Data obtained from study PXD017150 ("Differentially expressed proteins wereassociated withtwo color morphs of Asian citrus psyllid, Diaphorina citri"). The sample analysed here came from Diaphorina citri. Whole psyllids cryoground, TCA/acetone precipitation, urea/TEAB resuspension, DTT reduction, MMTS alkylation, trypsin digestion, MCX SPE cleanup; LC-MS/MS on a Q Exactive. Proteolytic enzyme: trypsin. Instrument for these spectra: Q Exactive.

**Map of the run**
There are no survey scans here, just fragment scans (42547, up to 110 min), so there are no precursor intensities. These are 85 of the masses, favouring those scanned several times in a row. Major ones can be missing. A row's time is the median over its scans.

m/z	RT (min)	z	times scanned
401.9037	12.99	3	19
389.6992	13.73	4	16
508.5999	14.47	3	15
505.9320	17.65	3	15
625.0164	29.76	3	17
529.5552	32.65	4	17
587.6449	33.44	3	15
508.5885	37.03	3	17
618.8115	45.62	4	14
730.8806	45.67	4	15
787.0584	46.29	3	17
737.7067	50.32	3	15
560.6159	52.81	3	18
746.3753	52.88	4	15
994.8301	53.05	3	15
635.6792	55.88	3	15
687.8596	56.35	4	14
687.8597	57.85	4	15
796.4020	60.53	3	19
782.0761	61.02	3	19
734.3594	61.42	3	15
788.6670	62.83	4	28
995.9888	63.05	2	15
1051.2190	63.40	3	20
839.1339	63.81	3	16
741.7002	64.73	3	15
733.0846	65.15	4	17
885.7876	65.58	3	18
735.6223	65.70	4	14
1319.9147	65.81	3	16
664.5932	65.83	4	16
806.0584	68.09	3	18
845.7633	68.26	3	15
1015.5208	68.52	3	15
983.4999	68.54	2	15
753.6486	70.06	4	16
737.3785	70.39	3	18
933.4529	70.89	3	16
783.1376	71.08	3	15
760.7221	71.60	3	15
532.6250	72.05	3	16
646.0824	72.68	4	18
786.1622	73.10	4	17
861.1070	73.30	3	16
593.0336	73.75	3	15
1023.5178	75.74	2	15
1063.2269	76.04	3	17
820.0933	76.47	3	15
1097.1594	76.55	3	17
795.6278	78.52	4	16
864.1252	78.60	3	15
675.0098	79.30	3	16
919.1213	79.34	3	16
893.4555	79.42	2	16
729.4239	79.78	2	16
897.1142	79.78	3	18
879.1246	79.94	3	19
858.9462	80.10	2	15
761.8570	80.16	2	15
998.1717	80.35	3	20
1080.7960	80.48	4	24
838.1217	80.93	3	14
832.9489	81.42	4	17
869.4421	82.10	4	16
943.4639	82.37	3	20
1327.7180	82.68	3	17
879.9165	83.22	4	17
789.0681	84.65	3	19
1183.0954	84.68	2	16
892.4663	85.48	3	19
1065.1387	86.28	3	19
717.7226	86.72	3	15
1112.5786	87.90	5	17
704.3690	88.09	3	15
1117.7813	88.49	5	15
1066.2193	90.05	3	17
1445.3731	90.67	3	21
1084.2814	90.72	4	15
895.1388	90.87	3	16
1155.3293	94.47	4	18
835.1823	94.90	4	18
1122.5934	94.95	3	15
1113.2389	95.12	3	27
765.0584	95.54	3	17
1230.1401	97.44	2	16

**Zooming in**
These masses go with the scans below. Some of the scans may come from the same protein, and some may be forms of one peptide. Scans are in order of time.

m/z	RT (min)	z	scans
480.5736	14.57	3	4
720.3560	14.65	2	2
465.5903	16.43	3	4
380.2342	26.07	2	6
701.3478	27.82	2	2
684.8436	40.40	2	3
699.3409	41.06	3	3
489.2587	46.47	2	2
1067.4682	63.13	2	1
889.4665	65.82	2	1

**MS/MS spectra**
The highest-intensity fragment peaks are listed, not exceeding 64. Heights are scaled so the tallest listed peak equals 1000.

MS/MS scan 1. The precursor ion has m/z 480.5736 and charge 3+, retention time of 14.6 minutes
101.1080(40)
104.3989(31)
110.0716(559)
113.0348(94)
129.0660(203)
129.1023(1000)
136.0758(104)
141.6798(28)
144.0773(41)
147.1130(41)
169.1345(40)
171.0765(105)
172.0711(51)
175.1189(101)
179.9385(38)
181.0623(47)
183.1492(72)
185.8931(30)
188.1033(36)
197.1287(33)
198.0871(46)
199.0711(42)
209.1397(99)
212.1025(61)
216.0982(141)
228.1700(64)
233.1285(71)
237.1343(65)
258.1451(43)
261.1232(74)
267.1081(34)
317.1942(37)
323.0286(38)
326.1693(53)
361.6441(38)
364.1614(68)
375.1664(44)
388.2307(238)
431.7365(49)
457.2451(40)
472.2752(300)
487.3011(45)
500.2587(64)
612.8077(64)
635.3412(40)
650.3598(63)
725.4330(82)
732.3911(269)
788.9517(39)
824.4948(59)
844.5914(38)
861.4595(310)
Interpretation: TNPEHPNYVAAAR 99%
Protein: LOW QUALITY PROTEIN: cytosolic non-specific dipeptidase-like (LOC103517370, A0A3Q0JA43)
Interpreted peaks:
101.1080(40) (n/a)
104.3989(31) (n/a)
110.0716(559) (imm H)
113.0348(94) (n/a)
129.0660(203) (n/a)
129.1023(1000) (n/a)
136.0758(104) (imm Y)
141.6798(28) (n/a)
144.0773(41) (n/a)
147.1130(41) (n/a)
169.1345(40) (n/a)
171.0765(105) (n/a)
172.0711(51) (n/a)
175.1189(101) (y1+)
179.9385(38) (n/a)
181.0623(47) (n/a)
183.1492(72) (n/a)
185.8931(30) (n/a)
188.1033(36) (a2+)
197.1287(33) (n/a)
198.0871(46) (b2-H2O+)
199.0711(42) (b2-NH3+)
209.1397(99) (n/a)
212.1025(61) (n/a)
216.0982(141) (b2+)
228.1700(64) (n/a)
233.1285(71) (n/a)
237.1343(65) (n/a)
258.1451(43) (n/a)
261.1232(74) (n/a)
267.1081(34) (n/a)
317.1942(37) (y3+)
323.0286(38) (n/a)
326.1693(53) (n/a)
361.6441(38) (n/a)
364.1614(68) (internal-PEH)
375.1664(44) (internal-PNY)
388.2307(238) (y4+)
431.7365(49) (n/a)
457.2451(40) (n/a)
472.2752(300) (n/a)
487.3011(45) (y5+)
500.2587(64) (n/a)
612.8077(64) (y11++)
635.3412(40) (n/a)
650.3598(63) (y6+)
725.4330(82) (n/a)
732.3911(269) (n/a)
788.9517(39) (n/a)
824.4948(59) (n/a)
844.5914(38) (n/a)
861.4595(310) (y8+)

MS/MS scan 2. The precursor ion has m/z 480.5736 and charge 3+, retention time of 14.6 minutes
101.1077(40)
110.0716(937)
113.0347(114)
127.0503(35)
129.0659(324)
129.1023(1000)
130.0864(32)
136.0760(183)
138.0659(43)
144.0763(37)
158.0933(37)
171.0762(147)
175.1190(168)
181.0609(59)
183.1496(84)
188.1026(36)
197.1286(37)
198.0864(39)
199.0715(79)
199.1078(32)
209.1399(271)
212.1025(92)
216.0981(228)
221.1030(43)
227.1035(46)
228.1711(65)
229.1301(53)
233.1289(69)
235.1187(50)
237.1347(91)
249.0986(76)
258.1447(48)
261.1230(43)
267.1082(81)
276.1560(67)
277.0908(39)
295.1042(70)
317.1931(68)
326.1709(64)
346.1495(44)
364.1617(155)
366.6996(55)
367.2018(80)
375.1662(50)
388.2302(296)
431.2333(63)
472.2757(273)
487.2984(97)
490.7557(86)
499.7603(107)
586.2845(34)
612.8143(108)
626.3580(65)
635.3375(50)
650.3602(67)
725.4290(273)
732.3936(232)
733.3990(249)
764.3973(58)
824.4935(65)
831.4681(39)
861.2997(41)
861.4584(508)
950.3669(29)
Same precursor as scan 1 and at about the same time. Recurring here: that scan's b2+, y1+, y3+, y4+, y5+, y6+, y8+ and y11++.
Interpretation: TNPEHPNYVAAAR 99%
Protein: LOW QUALITY PROTEIN: cytosolic non-specific dipeptidase-like (LOC103517370, A0A3Q0JA43)
Interpreted peaks:
101.1077(40) (n/a)
110.0716(937) (imm H)
113.0347(114) (n/a)
127.0503(35) (n/a)
129.0659(324) (n/a)
129.1023(1000) (n/a)
130.0864(32) (n/a)
136.0760(183) (imm Y)
138.0659(43) (n/a)
144.0763(37) (n/a)
158.0933(37) (y1-NH3+)
171.0762(147) (n/a)
175.1190(168) (y1+)
181.0609(59) (n/a)
183.1496(84) (n/a)
188.1026(36) (a2+)
197.1286(37) (n/a)
198.0864(39) (b2-H2O+)
199.0715(79) (b2-NH3+)
199.1078(32) (n/a)
209.1399(271) (n/a)
212.1025(92) (n/a)
216.0981(228) (b2+)
221.1030(43) (n/a)
227.1035(46) (n/a)
228.1711(65) (n/a)
229.1301(53) (y2-NH3+)
233.1289(69) (n/a)
235.1187(50) (n/a)
237.1347(91) (n/a)
249.0986(76) (n/a)
258.1447(48) (n/a)
261.1230(43) (n/a)
267.1082(81) (n/a)
276.1560(67) (n/a)
277.0908(39) (n/a)
295.1042(70) (n/a)
317.1931(68) (y3+)
326.1709(64) (n/a)
346.1495(44) (internal-PEH-H2O)
364.1617(155) (internal-PEH)
366.6996(55) (n/a)
367.2018(80) (n/a)
375.1662(50) (internal-PNY)
388.2302(296) (y4+)
431.2333(63) (y8++)
472.2757(273) (n/a)
487.2984(97) (y5+)
490.7557(86) (n/a)
499.7603(107) (y9++)
586.2845(34) (n/a)
612.8143(108) (y11++)
626.3580(65) (n/a)
635.3375(50) (n/a)
650.3602(67) (y6+)
725.4290(273) (n/a)
732.3936(232) (n/a)
733.3990(249) (n/a)
764.3973(58) (y7+)
824.4935(65) (n/a)
831.4681(39) (n/a)
861.2997(41) (n/a)
861.4584(508) (y8+)
950.3669(29) (n/a)

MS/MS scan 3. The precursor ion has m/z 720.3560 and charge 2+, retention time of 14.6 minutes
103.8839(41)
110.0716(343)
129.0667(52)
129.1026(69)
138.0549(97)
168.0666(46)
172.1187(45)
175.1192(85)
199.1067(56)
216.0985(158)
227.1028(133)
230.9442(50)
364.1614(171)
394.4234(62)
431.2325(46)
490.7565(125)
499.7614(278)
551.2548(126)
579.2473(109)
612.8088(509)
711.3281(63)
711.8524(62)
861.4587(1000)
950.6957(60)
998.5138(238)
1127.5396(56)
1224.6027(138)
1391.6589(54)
Same neutral mass as scan 1, at another charge and at about the same time. Recurring here: scan 1's b2+, y1+, y8+ and y11++.
Interpretation: TNPEHPNYVAAAR 90%
Protein: LOW QUALITY PROTEIN: cytosolic non-specific dipeptidase-like (LOC103517370, A0A3Q0JA43)
Interpreted peaks:
103.8839(41) (n/a)
110.0716(343) (imm H)
129.0667(52) (n/a)
129.1026(69) (n/a)
138.0549(97) (n/a)
168.0666(46) (n/a)
172.1187(45) (n/a)
175.1192(85) (y1+)
199.1067(56) (internal-PE-CO)
216.0985(158) (b2+)
227.1028(133) (internal-PE)
230.9442(50) (n/a)
364.1614(171) (internal-PEH)
394.4234(62) (n/a)
431.2325(46) (y8++)
490.7565(125) (n/a)
499.7614(278) (y9++)
551.2548(126) (a5+)
579.2473(109) (b5+)
612.8088(509) (y11++)
711.3281(63) (n/a)
711.8524(62) (precursor-NH3++)
861.4587(1000) (y8+)
950.6957(60) (n/a)
998.5138(238) (y9+)
1127.5396(56) (y10+)
1224.6027(138) (y11+)
1391.6589(54) (n/a)

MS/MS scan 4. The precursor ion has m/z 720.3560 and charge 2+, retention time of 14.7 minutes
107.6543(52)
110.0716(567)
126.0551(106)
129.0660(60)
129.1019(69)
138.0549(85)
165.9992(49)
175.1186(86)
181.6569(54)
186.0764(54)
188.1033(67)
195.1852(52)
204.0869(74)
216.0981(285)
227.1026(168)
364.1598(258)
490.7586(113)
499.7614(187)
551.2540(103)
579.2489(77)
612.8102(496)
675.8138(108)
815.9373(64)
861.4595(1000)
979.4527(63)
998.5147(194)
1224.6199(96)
The same precursor as scan 3 and at about the same time. The peaks in common include scan 3's b2+, b5+, y1+, y8+, y9+, y9++, y11+ and y11++.
Interpretation: TNPEHPNYVAAAR 90%
Protein: LOW QUALITY PROTEIN: cytosolic non-specific dipeptidase-like (LOC103517370, A0A3Q0JA43)
Interpreted peaks:
107.6543(52) (n/a)
110.0716(567) (imm H)
126.0551(106) (n/a)
129.0660(60) (n/a)
129.1019(69) (n/a)
138.0549(85) (n/a)
165.9992(49) (n/a)
175.1186(86) (y1+)
181.6569(54) (n/a)
186.0764(54) (n/a)
188.1033(67) (a2+)
195.1852(52) (n/a)
204.0869(74) (n/a)
216.0981(285) (b2+)
227.1026(168) (internal-PE)
364.1598(258) (internal-PEH)
490.7586(113) (n/a)
499.7614(187) (y9++)
551.2540(103) (a5+)
579.2489(77) (b5+)
612.8102(496) (y11++)
675.8138(108) (n/a)
815.9373(64) (n/a)
861.4595(1000) (y8+)
979.4527(63) (n/a)
998.5147(194) (y9+)
1224.6199(96) (y11+)

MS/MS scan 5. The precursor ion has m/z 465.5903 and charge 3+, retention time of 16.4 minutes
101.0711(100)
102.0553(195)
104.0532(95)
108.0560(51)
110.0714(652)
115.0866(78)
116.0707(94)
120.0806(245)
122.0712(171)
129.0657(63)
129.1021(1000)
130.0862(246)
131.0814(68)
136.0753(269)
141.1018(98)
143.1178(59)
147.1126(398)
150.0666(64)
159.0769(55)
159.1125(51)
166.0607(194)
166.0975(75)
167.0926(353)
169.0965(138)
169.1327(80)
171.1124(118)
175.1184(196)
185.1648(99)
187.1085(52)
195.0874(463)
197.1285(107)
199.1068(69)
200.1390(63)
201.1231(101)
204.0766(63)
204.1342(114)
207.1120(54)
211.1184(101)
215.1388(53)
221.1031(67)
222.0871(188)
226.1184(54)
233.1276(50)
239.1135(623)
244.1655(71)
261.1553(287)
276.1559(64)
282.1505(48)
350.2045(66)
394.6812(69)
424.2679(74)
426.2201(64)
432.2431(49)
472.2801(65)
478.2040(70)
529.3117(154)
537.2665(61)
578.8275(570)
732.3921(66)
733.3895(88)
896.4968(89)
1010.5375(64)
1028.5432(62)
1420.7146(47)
Interpretation: THPAVRPVFEGGK 99%
Protein: Electron transfer flavoprotein-ubiquinone oxidoreductase (LOC108252120, A0A3Q0IT54)
Interpreted peaks:
101.0711(100) (n/a)
102.0553(195) (imm E)
104.0532(95) (n/a)
108.0560(51) (n/a)
110.0714(652) (imm H)
115.0866(78) (n/a)
116.0707(94) (n/a)
120.0806(245) (imm F)
122.0712(171) (n/a)
129.0657(63) (n/a)
129.1021(1000) (y1-H2O+)
130.0862(246) (y1-NH3+)
131.0814(68) (y3++)
136.0753(269) (n/a)
141.1018(98) (n/a)
143.1178(59) (n/a)
147.1126(398) (y1+)
150.0666(64) (n/a)
159.0769(55) (n/a)
159.1125(51) (n/a)
166.0607(194) (n/a)
166.0975(75) (n/a)
167.0926(353) (n/a)
169.0965(138) (n/a)
169.1327(80) (n/a)
171.1124(118) (n/a)
175.1184(196) (n/a)
185.1648(99) (n/a)
187.1085(52) (y2-NH3+)
195.0874(463) (n/a)
197.1285(107) (n/a)
199.1068(69) (n/a)
200.1390(63) (n/a)
201.1231(101) (n/a)
204.0766(63) (n/a)
204.1342(114) (y2+)
207.1120(54) (n/a)
211.1184(101) (a2+)
215.1388(53) (n/a)
221.1031(67) (b2-H2O+)
222.0871(188) (n/a)
226.1184(54) (n/a)
233.1276(50) (n/a)
239.1135(623) (b2+)
244.1655(71) (n/a)
261.1553(287) (y3+)
276.1559(64) (n/a)
282.1505(48) (n/a)
350.2045(66) (n/a)
394.6812(69) (n/a)
424.2679(74) (internal-PAVR)
426.2201(64) (n/a)
432.2431(49) (n/a)
472.2801(65) (n/a)
478.2040(70) (n/a)
529.3117(154) (n/a)
537.2665(61) (y5+)
578.8275(570) (y11++)
732.3921(66) (n/a)
733.3895(88) (y7+)
896.4968(89) (n/a)
1010.5375(64) (n/a)
1028.5432(62) (n/a)
1420.7146(47) (n/a)

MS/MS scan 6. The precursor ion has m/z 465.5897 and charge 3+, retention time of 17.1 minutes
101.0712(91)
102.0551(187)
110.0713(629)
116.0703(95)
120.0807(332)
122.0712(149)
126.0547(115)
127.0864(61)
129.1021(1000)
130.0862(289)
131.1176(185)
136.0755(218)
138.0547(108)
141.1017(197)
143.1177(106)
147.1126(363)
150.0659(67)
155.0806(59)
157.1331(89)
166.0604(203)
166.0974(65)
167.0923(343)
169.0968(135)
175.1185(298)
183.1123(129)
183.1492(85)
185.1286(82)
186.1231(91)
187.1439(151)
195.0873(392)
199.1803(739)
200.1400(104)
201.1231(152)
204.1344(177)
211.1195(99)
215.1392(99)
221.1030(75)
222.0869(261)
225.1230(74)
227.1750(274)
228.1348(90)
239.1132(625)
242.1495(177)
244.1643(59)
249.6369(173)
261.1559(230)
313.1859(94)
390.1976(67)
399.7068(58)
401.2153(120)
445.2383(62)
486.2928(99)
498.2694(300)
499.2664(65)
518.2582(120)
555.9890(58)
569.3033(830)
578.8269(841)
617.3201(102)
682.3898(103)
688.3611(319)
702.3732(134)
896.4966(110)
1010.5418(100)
The same precursor as scan 5. The peaks in common include scan 5's b2+, y1+, y2+, y3+ and y11++.
Interpretation: THPAVRPVFEGGK 90%
Protein: Electron transfer flavoprotein-ubiquinone oxidoreductase (LOC108252120, A0A3Q0IT54)
Interpreted peaks:
101.0712(91) (n/a)
102.0551(187) (imm E)
110.0713(629) (imm H)
116.0703(95) (n/a)
120.0807(332) (imm F)
122.0712(149) (n/a)
126.0547(115) (n/a)
127.0864(61) (n/a)
129.1021(1000) (y1-H2O+)
130.0862(289) (y1-NH3+)
131.1176(185) (n/a)
136.0755(218) (n/a)
138.0547(108) (n/a)
141.1017(197) (n/a)
143.1177(106) (n/a)
147.1126(363) (y1+)
150.0659(67) (n/a)
155.0806(59) (n/a)
157.1331(89) (n/a)
166.0604(203) (n/a)
166.0974(65) (n/a)
167.0923(343) (n/a)
169.0968(135) (n/a)
175.1185(298) (n/a)
183.1123(129) (n/a)
183.1492(85) (n/a)
185.1286(82) (n/a)
186.1231(91) (y2-H2O+)
187.1439(151) (n/a)
195.0873(392) (n/a)
199.1803(739) (n/a)
200.1400(104) (n/a)
201.1231(152) (n/a)
204.1344(177) (y2+)
211.1195(99) (a2+)
215.1392(99) (n/a)
221.1030(75) (b2-H2O+)
222.0869(261) (n/a)
225.1230(74) (n/a)
227.1750(274) (n/a)
228.1348(90) (n/a)
239.1132(625) (b2+)
242.1495(177) (n/a)
244.1643(59) (n/a)
249.6369(173) (n/a)
261.1559(230) (y3+)
313.1859(94) (n/a)
390.1976(67) (y4+)
399.7068(58) (n/a)
401.2153(120) (n/a)
445.2383(62) (n/a)
486.2928(99) (n/a)
498.2694(300) (n/a)
499.2664(65) (n/a)
518.2582(120) (n/a)
555.9890(58) (n/a)
569.3033(830) (n/a)
578.8269(841) (y11++)
617.3201(102) (n/a)
682.3898(103) (n/a)
688.3611(319) (n/a)
702.3732(134) (n/a)
896.4966(110) (n/a)
1010.5418(100) (n/a)

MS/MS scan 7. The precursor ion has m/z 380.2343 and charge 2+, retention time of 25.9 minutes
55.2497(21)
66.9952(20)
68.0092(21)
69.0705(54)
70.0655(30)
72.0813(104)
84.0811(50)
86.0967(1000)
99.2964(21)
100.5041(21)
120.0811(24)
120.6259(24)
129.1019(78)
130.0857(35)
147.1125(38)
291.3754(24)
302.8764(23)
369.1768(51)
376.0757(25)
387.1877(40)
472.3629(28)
Interpretation: unassigned

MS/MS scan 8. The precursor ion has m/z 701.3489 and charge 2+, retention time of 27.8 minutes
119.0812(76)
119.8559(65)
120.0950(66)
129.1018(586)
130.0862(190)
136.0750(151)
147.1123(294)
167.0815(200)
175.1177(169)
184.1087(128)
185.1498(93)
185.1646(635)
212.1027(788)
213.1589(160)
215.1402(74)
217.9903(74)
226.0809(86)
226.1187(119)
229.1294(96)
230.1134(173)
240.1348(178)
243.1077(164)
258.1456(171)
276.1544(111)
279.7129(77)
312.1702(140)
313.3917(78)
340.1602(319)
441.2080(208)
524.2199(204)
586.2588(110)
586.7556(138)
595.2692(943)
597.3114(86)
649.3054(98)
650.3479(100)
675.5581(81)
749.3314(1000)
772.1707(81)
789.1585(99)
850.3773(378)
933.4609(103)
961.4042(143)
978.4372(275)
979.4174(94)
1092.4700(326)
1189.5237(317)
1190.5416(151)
Interpretation: IVPNQTPQC(mmts)VEK 99%
Protein: LOW QUALITY PROTEIN: cytosolic non-specific dipeptidase-like (LOC103517370, A0A3Q0JA43)
Interpreted peaks:
119.0812(76) (n/a)
119.8559(65) (n/a)
120.0950(66) (n/a)
129.1018(586) (y1-H2O+)
130.0862(190) (y1-NH3+)
136.0750(151) (n/a)
147.1123(294) (y1+)
167.0815(200) (n/a)
175.1177(169) (n/a)
184.1087(128) (internal-PN-CO)
185.1498(93) (n/a)
185.1646(635) (a2+)
212.1027(788) (internal-PN)
213.1589(160) (b2+)
215.1402(74) (n/a)
217.9903(74) (n/a)
226.0809(86) (n/a)
226.1187(119) (internal-PQ)
229.1294(96) (n/a)
230.1134(173) (internal-QT)
240.1348(178) (n/a)
243.1077(164) (internal-NQ)
258.1456(171) (y2-H2O+)
276.1544(111) (y2+)
279.7129(77) (n/a)
312.1702(140) (n/a)
313.3917(78) (n/a)
340.1602(319) (internal-PNQ)
441.2080(208) (internal-PNQT)
524.2199(204) (y4+)
586.2588(110) (y10-H2O++)
586.7556(138) (y10-NH3++)
595.2692(943) (y10++)
597.3114(86) (n/a)
649.3054(98) (n/a)
650.3479(100) (n/a)
675.5581(81) (n/a)
749.3314(1000) (y6+)
772.1707(81) (n/a)
789.1585(99) (n/a)
850.3773(378) (y7+)
933.4609(103) (n/a)
961.4042(143) (y8-NH3+)
978.4372(275) (y8+)
979.4174(94) (n/a)
1092.4700(326) (y9+)
1189.5237(317) (y10+)
1190.5416(151) (n/a)

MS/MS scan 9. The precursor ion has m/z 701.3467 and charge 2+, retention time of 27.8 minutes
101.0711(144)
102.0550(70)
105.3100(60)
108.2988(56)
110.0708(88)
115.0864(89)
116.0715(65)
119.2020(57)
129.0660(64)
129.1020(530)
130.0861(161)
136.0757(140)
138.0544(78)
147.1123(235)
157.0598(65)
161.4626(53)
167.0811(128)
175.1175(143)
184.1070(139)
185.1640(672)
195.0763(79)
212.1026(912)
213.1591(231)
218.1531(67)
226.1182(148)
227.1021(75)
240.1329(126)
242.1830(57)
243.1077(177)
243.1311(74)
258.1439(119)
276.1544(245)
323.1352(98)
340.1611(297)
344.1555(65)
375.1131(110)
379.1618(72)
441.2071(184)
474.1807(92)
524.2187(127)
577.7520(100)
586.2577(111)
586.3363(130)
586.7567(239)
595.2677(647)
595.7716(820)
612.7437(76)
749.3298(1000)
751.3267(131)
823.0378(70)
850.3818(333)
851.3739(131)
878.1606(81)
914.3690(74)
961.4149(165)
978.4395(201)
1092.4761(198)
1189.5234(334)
Same precursor as scan 8 and at about the same time. Recurring here: scan 8's y2+, y4+, y6+, y7+, y8+, y9+, y10+ and y10++.
Interpretation: IVPNQTPQC(mmts)VEK 99%
Protein: LOW QUALITY PROTEIN: cytosolic non-specific dipeptidase-like (LOC103517370, A0A3Q0JA43)
Interpreted peaks:
101.0711(144) (imm Q)
102.0550(70) (imm E)
105.3100(60) (n/a)
108.2988(56) (n/a)
110.0708(88) (n/a)
115.0864(89) (n/a)
116.0715(65) (n/a)
119.2020(57) (n/a)
129.0660(64) (n/a)
129.1020(530) (y1-H2O+)
130.0861(161) (y1-NH3+)
136.0757(140) (n/a)
138.0544(78) (n/a)
147.1123(235) (y1+)
157.0598(65) (n/a)
161.4626(53) (n/a)
167.0811(128) (n/a)
175.1175(143) (n/a)
184.1070(139) (internal-PN-CO)
185.1640(672) (a2+)
195.0763(79) (n/a)
212.1026(912) (internal-PN)
213.1591(231) (b2+)
218.1531(67) (n/a)
226.1182(148) (internal-PQ)
227.1021(75) (n/a)
240.1329(126) (n/a)
242.1830(57) (n/a)
243.1077(177) (internal-NQ)
243.1311(74) (n/a)
258.1439(119) (y2-H2O+)
276.1544(245) (y2+)
323.1352(98) (n/a)
340.1611(297) (internal-PNQ)
344.1555(65) (internal-NQT)
375.1131(110) (internal-PQC(mmts))
379.1618(72) (n/a)
441.2071(184) (internal-PNQT)
474.1807(92) (internal-PQC(mmts)V)
524.2187(127) (y4+)
577.7520(100) (n/a)
586.2577(111) (y10-H2O++)
586.3363(130) (n/a)
586.7567(239) (y10-NH3++)
595.2677(647) (y10++)
595.7716(820) (y10++ M+1)
612.7437(76) (n/a)
749.3298(1000) (y6+)
751.3267(131) (n/a)
823.0378(70) (n/a)
850.3818(333) (y7+)
851.3739(131) (n/a)
878.1606(81) (n/a)
914.3690(74) (n/a)
961.4149(165) (y8-NH3+)
978.4395(201) (y8+)
1092.4761(198) (y9+)
1189.5234(334) (y10+)

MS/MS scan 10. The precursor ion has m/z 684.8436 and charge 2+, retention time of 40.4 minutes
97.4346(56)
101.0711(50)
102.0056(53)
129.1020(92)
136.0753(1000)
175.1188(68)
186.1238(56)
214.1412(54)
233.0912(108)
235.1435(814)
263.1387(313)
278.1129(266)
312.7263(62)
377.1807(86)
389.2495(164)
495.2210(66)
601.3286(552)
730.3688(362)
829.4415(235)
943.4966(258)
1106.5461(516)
Interpretation: YVYNVEPDLTR 99%
Protein: LOW QUALITY PROTEIN: cytosolic non-specific dipeptidase-like (LOC103517370, A0A3Q0JA43)
Interpreted peaks:
97.4346(56) (n/a)
101.0711(50) (n/a)
102.0056(53) (n/a)
129.1020(92) (n/a)
136.0753(1000) (imm Y)
175.1188(68) (y1+)
186.1238(56) (n/a)
214.1412(54) (n/a)
233.0912(108) (n/a)
235.1435(814) (a2+)
263.1387(313) (b2+)
278.1129(266) (internal-YN)
312.7263(62) (n/a)
377.1807(86) (internal-VYN)
389.2495(164) (y3+)
495.2210(66) (n/a)
601.3286(552) (y5+)
730.3688(362) (y6+)
829.4415(235) (y7+)
943.4966(258) (n/a)
1106.5461(516) (y9+)

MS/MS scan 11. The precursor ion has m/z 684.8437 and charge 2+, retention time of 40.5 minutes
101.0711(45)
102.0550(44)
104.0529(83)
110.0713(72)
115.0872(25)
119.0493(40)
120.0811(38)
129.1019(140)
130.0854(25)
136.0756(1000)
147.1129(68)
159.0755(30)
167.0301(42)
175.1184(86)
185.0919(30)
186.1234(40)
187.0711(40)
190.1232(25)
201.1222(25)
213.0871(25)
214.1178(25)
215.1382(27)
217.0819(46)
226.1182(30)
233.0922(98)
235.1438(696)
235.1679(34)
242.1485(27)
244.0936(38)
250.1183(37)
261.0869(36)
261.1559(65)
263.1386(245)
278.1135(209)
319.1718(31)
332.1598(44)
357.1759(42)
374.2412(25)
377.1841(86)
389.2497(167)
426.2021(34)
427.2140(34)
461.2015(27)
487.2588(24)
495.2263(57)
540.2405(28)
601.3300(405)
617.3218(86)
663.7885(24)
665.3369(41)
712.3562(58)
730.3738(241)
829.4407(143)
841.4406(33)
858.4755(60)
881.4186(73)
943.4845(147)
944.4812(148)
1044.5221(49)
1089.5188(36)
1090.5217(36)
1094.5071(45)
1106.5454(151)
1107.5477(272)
The same precursor as scan 10 and at about the same time. The peaks in common include that scan's b2+, y1+, y3+, y5+, y6+, y7+ and y9+.
Interpretation: YVYNVEPDLTR 99%
Protein: LOW QUALITY PROTEIN: cytosolic non-specific dipeptidase-like (LOC103517370, A0A3Q0JA43)
Interpreted peaks:
101.0711(45) (n/a)
102.0550(44) (imm E)
104.0529(83) (n/a)
110.0713(72) (n/a)
115.0872(25) (n/a)
119.0493(40) (n/a)
120.0811(38) (n/a)
129.1019(140) (n/a)
130.0854(25) (n/a)
136.0756(1000) (imm Y)
147.1129(68) (n/a)
159.0755(30) (n/a)
167.0301(42) (n/a)
175.1184(86) (y1+)
185.0919(30) (internal-PD-CO)
186.1234(40) (internal-NV-CO)
187.0711(40) (n/a)
190.1232(25) (n/a)
201.1222(25) (n/a)
213.0871(25) (internal-PD)
214.1178(25) (internal-NV)
215.1382(27) (internal-LT)
217.0819(46) (n/a)
226.1182(30) (n/a)
233.0922(98) (n/a)
235.1438(696) (a2+)
235.1679(34) (n/a)
242.1485(27) (n/a)
244.0936(38) (n/a)
250.1183(37) (internal-YN-CO)
261.0869(36) (n/a)
261.1559(65) (n/a)
263.1386(245) (b2+)
278.1135(209) (internal-YN)
319.1718(31) (n/a)
332.1598(44) (n/a)
357.1759(42) (y6-NH3++)
374.2412(25) (n/a)
377.1841(86) (internal-VYN)
389.2497(167) (y3+)
426.2021(34) (b3+)
427.2140(34) (n/a)
461.2015(27) (n/a)
487.2588(24) (n/a)
495.2263(57) (n/a)
540.2405(28) (b4+)
601.3300(405) (y5+)
617.3218(86) (n/a)
663.7885(24) (n/a)
665.3369(41) (n/a)
712.3562(58) (y6-H2O+)
730.3738(241) (y6+)
829.4407(143) (y7+)
841.4406(33) (n/a)
858.4755(60) (n/a)
881.4186(73) (n/a)
943.4845(147) (y8+)
944.4812(148) (y8+ M+1)
1044.5221(49) (n/a)
1089.5188(36) (y9-NH3+)
1090.5217(36) (y9-NH3+ M+1)
1094.5071(45) (n/a)
1106.5454(151) (y9+)
1107.5477(272) (n/a)

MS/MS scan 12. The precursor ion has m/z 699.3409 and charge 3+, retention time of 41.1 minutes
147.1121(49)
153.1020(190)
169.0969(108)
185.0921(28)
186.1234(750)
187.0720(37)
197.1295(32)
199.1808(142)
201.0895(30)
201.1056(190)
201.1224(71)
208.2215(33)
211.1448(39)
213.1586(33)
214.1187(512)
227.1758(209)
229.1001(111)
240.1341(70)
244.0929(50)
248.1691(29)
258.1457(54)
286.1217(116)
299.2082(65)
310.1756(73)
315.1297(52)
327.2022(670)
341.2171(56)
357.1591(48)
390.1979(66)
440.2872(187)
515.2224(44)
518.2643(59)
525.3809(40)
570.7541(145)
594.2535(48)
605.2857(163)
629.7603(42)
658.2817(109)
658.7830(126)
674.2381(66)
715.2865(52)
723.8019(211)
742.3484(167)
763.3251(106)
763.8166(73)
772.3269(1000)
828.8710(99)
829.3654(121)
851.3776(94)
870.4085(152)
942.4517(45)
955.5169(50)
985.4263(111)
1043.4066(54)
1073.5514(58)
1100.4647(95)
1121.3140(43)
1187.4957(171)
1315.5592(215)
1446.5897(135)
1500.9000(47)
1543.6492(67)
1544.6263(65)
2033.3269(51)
Interpretation: NVLLLPMGASDDGAHSQNEK 99%
Protein: LOW QUALITY PROTEIN: cytosolic non-specific dipeptidase-like (LOC103517370, A0A3Q0JA43)
Interpreted peaks:
147.1121(49) (y1+)
153.1020(190) (n/a)
169.0969(108) (n/a)
185.0921(28) (n/a)
186.1234(750) (a2+)
187.0720(37) (n/a)
197.1295(32) (n/a)
199.1808(142) (internal-LL-CO)
201.0895(30) (n/a)
201.1056(190) (internal-PM-CO)
201.1224(71) (n/a)
208.2215(33) (n/a)
211.1448(39) (internal-LP)
213.1586(33) (internal-VL)
214.1187(512) (b2+)
227.1758(209) (internal-LL)
229.1001(111) (internal-PM)
240.1341(70) (n/a)
244.0929(50) (internal-NE)
248.1691(29) (n/a)
258.1457(54) (y2-H2O+)
286.1217(116) (internal-PMG)
299.2082(65) (a3+)
310.1756(73) (b3-NH3+)
315.1297(52) (n/a)
327.2022(670) (b3+)
341.2171(56) (n/a)
357.1591(48) (internal-PMGA)
390.1979(66) (y3+)
440.2872(187) (b4+)
515.2224(44) (n/a)
518.2643(59) (y4+)
525.3809(40) (n/a)
570.7541(145) (n/a)
594.2535(48) (y11++)
605.2857(163) (y5+)
629.7603(42) (y12++)
658.2817(109) (y13++)
658.7830(126) (y13++ M+1)
674.2381(66) (n/a)
715.2865(52) (y14-NH3++)
723.8019(211) (y14++)
742.3484(167) (y6+)
763.3251(106) (y15-H2O++)
763.8166(73) (y15-NH3++)
772.3269(1000) (y15++)
828.8710(99) (y16++)
829.3654(121) (y16++ M+1)
851.3776(94) (n/a)
870.4085(152) (y8+)
942.4517(45) (n/a)
955.5169(50) (n/a)
985.4263(111) (y9+)
1043.4066(54) (n/a)
1073.5514(58) (n/a)
1100.4647(95) (y10+)
1121.3140(43) (n/a)
1187.4957(171) (y11+)
1315.5592(215) (y13+)
1446.5897(135) (y14+)
1500.9000(47) (n/a)
1543.6492(67) (y15+)
1544.6263(65) (n/a)
2033.3269(51) (n/a)

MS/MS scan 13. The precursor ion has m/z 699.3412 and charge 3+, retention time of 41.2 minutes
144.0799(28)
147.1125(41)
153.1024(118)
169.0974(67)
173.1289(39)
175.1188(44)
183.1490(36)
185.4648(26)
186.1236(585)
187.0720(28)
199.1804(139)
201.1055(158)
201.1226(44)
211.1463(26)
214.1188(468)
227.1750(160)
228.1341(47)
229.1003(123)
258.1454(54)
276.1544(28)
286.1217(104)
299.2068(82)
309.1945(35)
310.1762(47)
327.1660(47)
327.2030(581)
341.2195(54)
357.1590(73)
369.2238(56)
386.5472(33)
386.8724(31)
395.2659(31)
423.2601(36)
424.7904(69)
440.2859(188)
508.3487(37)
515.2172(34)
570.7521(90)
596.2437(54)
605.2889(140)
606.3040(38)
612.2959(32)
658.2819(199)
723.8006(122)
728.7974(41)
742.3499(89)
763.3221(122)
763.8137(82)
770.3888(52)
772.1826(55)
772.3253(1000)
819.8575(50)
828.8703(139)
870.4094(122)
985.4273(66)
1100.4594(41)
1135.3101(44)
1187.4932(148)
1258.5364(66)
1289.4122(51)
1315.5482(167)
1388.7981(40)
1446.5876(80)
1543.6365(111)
Same precursor as scan 12 and at about the same time. Shared peaks include that scan's y11+, y13+, y13++, y14+, y14++, y15+, y15++ and y16++.
Interpretation: NVLLLPMGASDDGAHSQNEK 99%
Protein: LOW QUALITY PROTEIN: cytosolic non-specific dipeptidase-like (LOC103517370, A0A3Q0JA43)
Interpreted peaks:
144.0799(28) (n/a)
147.1125(41) (y1+)
153.1024(118) (n/a)
169.0974(67) (n/a)
173.1289(39) (n/a)
175.1188(44) (n/a)
183.1490(36) (internal-LP-CO)
185.4648(26) (n/a)
186.1236(585) (a2+)
187.0720(28) (n/a)
199.1804(139) (internal-LL-CO)
201.1055(158) (internal-PM-CO)
201.1226(44) (n/a)
211.1463(26) (internal-LP)
214.1188(468) (b2+)
227.1750(160) (internal-LL)
228.1341(47) (n/a)
229.1003(123) (internal-PM)
258.1454(54) (y2-H2O+)
276.1544(28) (y2+)
286.1217(104) (internal-PMG)
299.2068(82) (a3+)
309.1945(35) (b3-H2O+)
310.1762(47) (b3-NH3+)
327.1660(47) (n/a)
327.2030(581) (b3+)
341.2195(54) (n/a)
357.1590(73) (internal-PMGA)
369.2238(56) (n/a)
386.5472(33) (n/a)
386.8724(31) (n/a)
395.2659(31) (n/a)
423.2601(36) (b4-NH3+)
424.7904(69) (n/a)
440.2859(188) (b4+)
508.3487(37) (n/a)
515.2172(34) (n/a)
570.7521(90) (n/a)
596.2437(54) (n/a)
605.2889(140) (y5+)
606.3040(38) (n/a)
612.2959(32) (n/a)
658.2819(199) (y13++)
723.8006(122) (y14++)
728.7974(41) (n/a)
742.3499(89) (y6+)
763.3221(122) (y15-H2O++)
763.8137(82) (y15-NH3++)
770.3888(52) (n/a)
772.1826(55) (n/a)
772.3253(1000) (y15++)
819.8575(50) (y16-H2O++)
828.8703(139) (y16++)
870.4094(122) (y8+)
985.4273(66) (y9+)
1100.4594(41) (y10+)
1135.3101(44) (n/a)
1187.4932(148) (y11+)
1258.5364(66) (y12+)
1289.4122(51) (n/a)
1315.5482(167) (y13+)
1388.7981(40) (n/a)
1446.5876(80) (y14+)
1543.6365(111) (y15+)

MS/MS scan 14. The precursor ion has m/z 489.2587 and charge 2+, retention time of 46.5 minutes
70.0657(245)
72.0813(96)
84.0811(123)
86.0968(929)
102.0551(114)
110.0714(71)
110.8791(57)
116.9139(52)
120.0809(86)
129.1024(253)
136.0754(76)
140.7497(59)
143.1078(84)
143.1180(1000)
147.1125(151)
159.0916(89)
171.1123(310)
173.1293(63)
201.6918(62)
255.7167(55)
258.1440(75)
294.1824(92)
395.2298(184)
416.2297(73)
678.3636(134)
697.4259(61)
Interpretation: GIEPWTFK 99%
Protein: Electron transfer flavoprotein-ubiquinone oxidoreductase (LOC108252120, A0A3Q0IT54)
Interpreted peaks:
70.0657(245) (imm P)
72.0813(96) (n/a)
84.0811(123) (imm K-NH3)
86.0968(929) (imm L/I)
102.0551(114) (imm E)
110.0714(71) (n/a)
110.8791(57) (n/a)
116.9139(52) (n/a)
120.0809(86) (imm F)
129.1024(253) (y1-H2O+)
136.0754(76) (n/a)
140.7497(59) (n/a)
143.1078(84) (n/a)
143.1180(1000) (a2+)
147.1125(151) (y1+)
159.0916(89) (imm W)
171.1123(310) (b2+)
173.1293(63) (n/a)
201.6918(62) (n/a)
255.7167(55) (n/a)
258.1440(75) (n/a)
294.1824(92) (y2+)
395.2298(184) (y3+)
416.2297(73) (n/a)
678.3636(134) (y5+)
697.4259(61) (n/a)

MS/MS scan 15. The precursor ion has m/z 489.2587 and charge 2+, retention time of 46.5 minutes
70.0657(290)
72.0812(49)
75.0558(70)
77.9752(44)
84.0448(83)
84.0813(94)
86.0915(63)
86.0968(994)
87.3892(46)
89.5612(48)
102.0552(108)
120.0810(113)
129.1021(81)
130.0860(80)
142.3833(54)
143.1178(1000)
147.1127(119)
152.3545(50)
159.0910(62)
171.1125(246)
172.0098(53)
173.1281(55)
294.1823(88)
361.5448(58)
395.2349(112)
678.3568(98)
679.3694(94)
The same precursor as scan 14 and at about the same time. The peaks in common include scan 14's b2+, y1+, y2+, y3+ and y5+.
Interpretation: GIEPWTFK 99%
Protein: Electron transfer flavoprotein-ubiquinone oxidoreductase (LOC108252120, A0A3Q0IT54)
Interpreted peaks:
70.0657(290) (imm P)
72.0812(49) (n/a)
75.0558(70) (n/a)
77.9752(44) (n/a)
84.0448(83) (imm E-H2O)
84.0813(94) (imm K-NH3)
86.0915(63) (n/a)
86.0968(994) (imm L/I)
87.3892(46) (n/a)
89.5612(48) (n/a)
102.0552(108) (imm E)
120.0810(113) (imm F)
129.1021(81) (y1-H2O+)
130.0860(80) (y1-NH3+)
142.3833(54) (n/a)
143.1178(1000) (a2+)
147.1127(119) (y1+)
152.3545(50) (n/a)
159.0910(62) (imm W)
171.1125(246) (b2+)
172.0098(53) (n/a)
173.1281(55) (n/a)
294.1823(88) (y2+)
361.5448(58) (n/a)
395.2349(112) (y3+)
678.3568(98) (y5+)
679.3694(94) (n/a)

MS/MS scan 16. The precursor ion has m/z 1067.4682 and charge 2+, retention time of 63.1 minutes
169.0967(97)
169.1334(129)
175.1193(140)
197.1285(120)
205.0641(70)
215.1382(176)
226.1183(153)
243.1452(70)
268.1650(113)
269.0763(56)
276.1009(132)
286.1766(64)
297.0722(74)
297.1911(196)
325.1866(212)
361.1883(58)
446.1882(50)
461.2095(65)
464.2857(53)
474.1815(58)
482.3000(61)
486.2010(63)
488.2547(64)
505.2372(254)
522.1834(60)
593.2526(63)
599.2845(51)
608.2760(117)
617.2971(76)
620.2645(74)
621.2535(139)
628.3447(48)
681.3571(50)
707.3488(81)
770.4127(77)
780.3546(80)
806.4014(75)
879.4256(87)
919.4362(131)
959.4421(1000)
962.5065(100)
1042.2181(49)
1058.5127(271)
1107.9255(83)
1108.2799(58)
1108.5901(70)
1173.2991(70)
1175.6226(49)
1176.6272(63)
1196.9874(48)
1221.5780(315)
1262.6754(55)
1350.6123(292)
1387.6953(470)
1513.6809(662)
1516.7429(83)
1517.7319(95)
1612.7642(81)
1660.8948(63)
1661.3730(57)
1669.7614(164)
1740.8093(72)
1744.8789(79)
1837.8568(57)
Interpretation: FC(mmts)PAGVYEYVPLEDGSGER 99%
Protein: Electron transfer flavoprotein-ubiquinone oxidoreductase (LOC108252120, A0A3Q0IT54)
Interpreted peaks:
169.0967(97) (internal-PA)
169.1334(129) (internal-VP-CO)
175.1193(140) (y1+)
197.1285(120) (internal-VP)
205.0641(70) (n/a)
215.1382(176) (n/a)
226.1183(153) (internal-PAG)
243.1452(70) (n/a)
268.1650(113) (n/a)
269.0763(56) (a2+)
276.1009(132) (n/a)
286.1766(64) (n/a)
297.0722(74) (b2+)
297.1911(196) (n/a)
325.1866(212) (internal-PAGV)
361.1883(58) (n/a)
446.1882(50) (n/a)
461.2095(65) (n/a)
464.2857(53) (n/a)
474.1815(58) (n/a)
482.3000(61) (n/a)
486.2010(63) (n/a)
488.2547(64) (internal-PAGVY)
505.2372(254) (y5+)
522.1834(60) (b5+)
593.2526(63) (n/a)
599.2845(51) (n/a)
608.2760(117) (n/a)
617.2971(76) (internal-PAGVYE)
620.2645(74) (y6+)
621.2535(139) (b6+)
628.3447(48) (n/a)
681.3571(50) (n/a)
707.3488(81) (n/a)
770.4127(77) (n/a)
780.3546(80) (n/a)
806.4014(75) (n/a)
879.4256(87) (n/a)
919.4362(131) (y17++)
959.4421(1000) (y9+)
962.5065(100) (n/a)
1042.2181(49) (n/a)
1058.5127(271) (y10+)
1107.9255(83) (n/a)
1108.2799(58) (n/a)
1108.5901(70) (n/a)
1173.2991(70) (n/a)
1175.6226(49) (n/a)
1176.6272(63) (n/a)
1196.9874(48) (n/a)
1221.5780(315) (y11+)
1262.6754(55) (n/a)
1350.6123(292) (y12+)
1387.6953(470) (n/a)
1513.6809(662) (y13+)
1516.7429(83) (n/a)
1517.7319(95) (n/a)
1612.7642(81) (y14+)
1660.8948(63) (n/a)
1661.3730(57) (n/a)
1669.7614(164) (y15+)
1740.8093(72) (y16+)
1744.8789(79) (n/a)
1837.8568(57) (y17+)
Looks chimeric with: GM(ox)ALNLEPDNVGVVVFGNDR (2+), giving b2+ (205.0641) | b3+ (276.1009) | y4+ (461.2095) | y5+ (608.2760) | y6+ (707.3488) | y9+ (962.5065) | y11+ (1175.6226) | y13+ (1387.6953) | y14+ (1516.7429)

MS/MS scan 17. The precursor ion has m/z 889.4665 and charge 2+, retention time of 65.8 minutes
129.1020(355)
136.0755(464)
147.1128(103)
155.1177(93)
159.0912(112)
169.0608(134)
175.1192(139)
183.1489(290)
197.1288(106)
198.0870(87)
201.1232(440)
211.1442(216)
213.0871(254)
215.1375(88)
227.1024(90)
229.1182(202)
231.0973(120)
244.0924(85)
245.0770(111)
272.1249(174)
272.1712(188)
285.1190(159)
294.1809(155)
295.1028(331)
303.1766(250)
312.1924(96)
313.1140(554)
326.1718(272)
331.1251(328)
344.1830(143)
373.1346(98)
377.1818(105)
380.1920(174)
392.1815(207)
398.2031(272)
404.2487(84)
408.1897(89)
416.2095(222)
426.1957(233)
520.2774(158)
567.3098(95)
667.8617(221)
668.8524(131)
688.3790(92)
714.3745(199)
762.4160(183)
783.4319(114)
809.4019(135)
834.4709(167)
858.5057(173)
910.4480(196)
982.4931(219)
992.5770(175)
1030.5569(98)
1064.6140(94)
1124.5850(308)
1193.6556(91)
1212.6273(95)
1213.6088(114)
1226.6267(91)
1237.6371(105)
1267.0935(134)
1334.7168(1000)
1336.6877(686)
Interpretation: EGGSIPITLTFEEVTGK 99%
Protein: LOW QUALITY PROTEIN: cytosolic non-specific dipeptidase-like (LOC103517370, A0A3Q0JA43)
Interpreted peaks:
129.1020(355) (y1-H2O+)
136.0755(464) (n/a)
147.1128(103) (y1+)
155.1177(93) (n/a)
159.0912(112) (n/a)
169.0608(134) (b2-H2O+)
175.1192(139) (n/a)
183.1489(290) (n/a)
197.1288(106) (n/a)
198.0870(87) (n/a)
201.1232(440) (n/a)
211.1442(216) (n/a)
213.0871(254) (n/a)
215.1375(88) (n/a)
227.1024(90) (n/a)
229.1182(202) (n/a)
231.0973(120) (n/a)
244.0924(85) (b3+)
245.0770(111) (n/a)
272.1249(174) (n/a)
272.1712(188) (n/a)
285.1190(159) (n/a)
294.1809(155) (internal-PIT-H2O)
295.1028(331) (n/a)
303.1766(250) (n/a)
312.1924(96) (internal-PIT)
313.1140(554) (b4-H2O+)
326.1718(272) (n/a)
331.1251(328) (b4+)
344.1830(143) (n/a)
373.1346(98) (n/a)
377.1818(105) (n/a)
380.1920(174) (n/a)
392.1815(207) (n/a)
398.2031(272) (n/a)
404.2487(84) (y4+)
408.1897(89) (n/a)
416.2095(222) (n/a)
426.1957(233) (b5-H2O+)
520.2774(158) (n/a)
567.3098(95) (n/a)
667.8617(221) (y12++)
668.8524(131) (n/a)
688.3790(92) (n/a)
714.3745(199) (n/a)
762.4160(183) (n/a)
783.4319(114) (n/a)
809.4019(135) (y7+)
834.4709(167) (n/a)
858.5057(173) (n/a)
910.4480(196) (y8+)
982.4931(219) (n/a)
992.5770(175) (n/a)
1030.5569(98) (n/a)
1064.6140(94) (n/a)
1124.5850(308) (y10+)
1193.6556(91) (n/a)
1212.6273(95) (n/a)
1213.6088(114) (n/a)
1226.6267(91) (n/a)
1237.6371(105) (n/a)
1267.0935(134) (n/a)
1334.7168(1000) (y12+)
1336.6877(686) (n/a)

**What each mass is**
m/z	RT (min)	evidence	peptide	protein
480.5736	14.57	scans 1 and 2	TNPEHPNYVAAAR	LOW QUALITY PROTEIN: cytosolic non-specific dipeptidase-like (A0A3Q0JA43)
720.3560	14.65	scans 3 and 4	TNPEHPNYVAAAR	LOW QUALITY PROTEIN: cytosolic non-specific dipeptidase-like (A0A3Q0JA43)
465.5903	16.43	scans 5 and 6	THPAVRPVFEGGK	Electron transfer flavoprotein-ubiquinone oxidoreductase (A0A3Q0IT54)
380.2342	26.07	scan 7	unlabelled	-
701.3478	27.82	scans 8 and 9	IVPNQTPQC(mmts)VEK	LOW QUALITY PROTEIN: cytosolic non-specific dipeptidase-like (A0A3Q0JA43)
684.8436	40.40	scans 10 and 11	YVYNVEPDLTR	LOW QUALITY PROTEIN: cytosolic non-specific dipeptidase-like (A0A3Q0JA43)
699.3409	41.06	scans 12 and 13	NVLLLPMGASDDGAHSQNEK	LOW QUALITY PROTEIN: cytosolic non-specific dipeptidase-like (A0A3Q0JA43)
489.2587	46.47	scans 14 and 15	GIEPWTFK	Electron transfer flavoprotein-ubiquinone oxidoreductase (A0A3Q0IT54)
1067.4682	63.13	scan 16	FC(mmts)PAGVYEYVPLEDGSGER	Electron transfer flavoprotein-ubiquinone oxidoreductase (A0A3Q0IT54)
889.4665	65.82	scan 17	EGGSIPITLTFEEVTGK	LOW QUALITY PROTEIN: cytosolic non-specific dipeptidase-like (A0A3Q0JA43)

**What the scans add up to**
- Scans 1, 2, 3, 4, 8, 9, 10, 11, 12, 13 and 17: 5 peptides of LOW QUALITY PROTEIN: cytosolic non-specific dipeptidase-like (LOC103517370, A0A3Q0JA43). These scans cover residues 259-270, 302-314 and 318-365 of its 400 residues.
- Scans 5, 6, 14, 15 and 16: 3 peptides of Electron transfer flavoprotein-ubiquinone oxidoreductase (LOC108252120, A0A3Q0IT54). These scans cover residues 50-62, 183-190 and 267-285 of its 324 residues.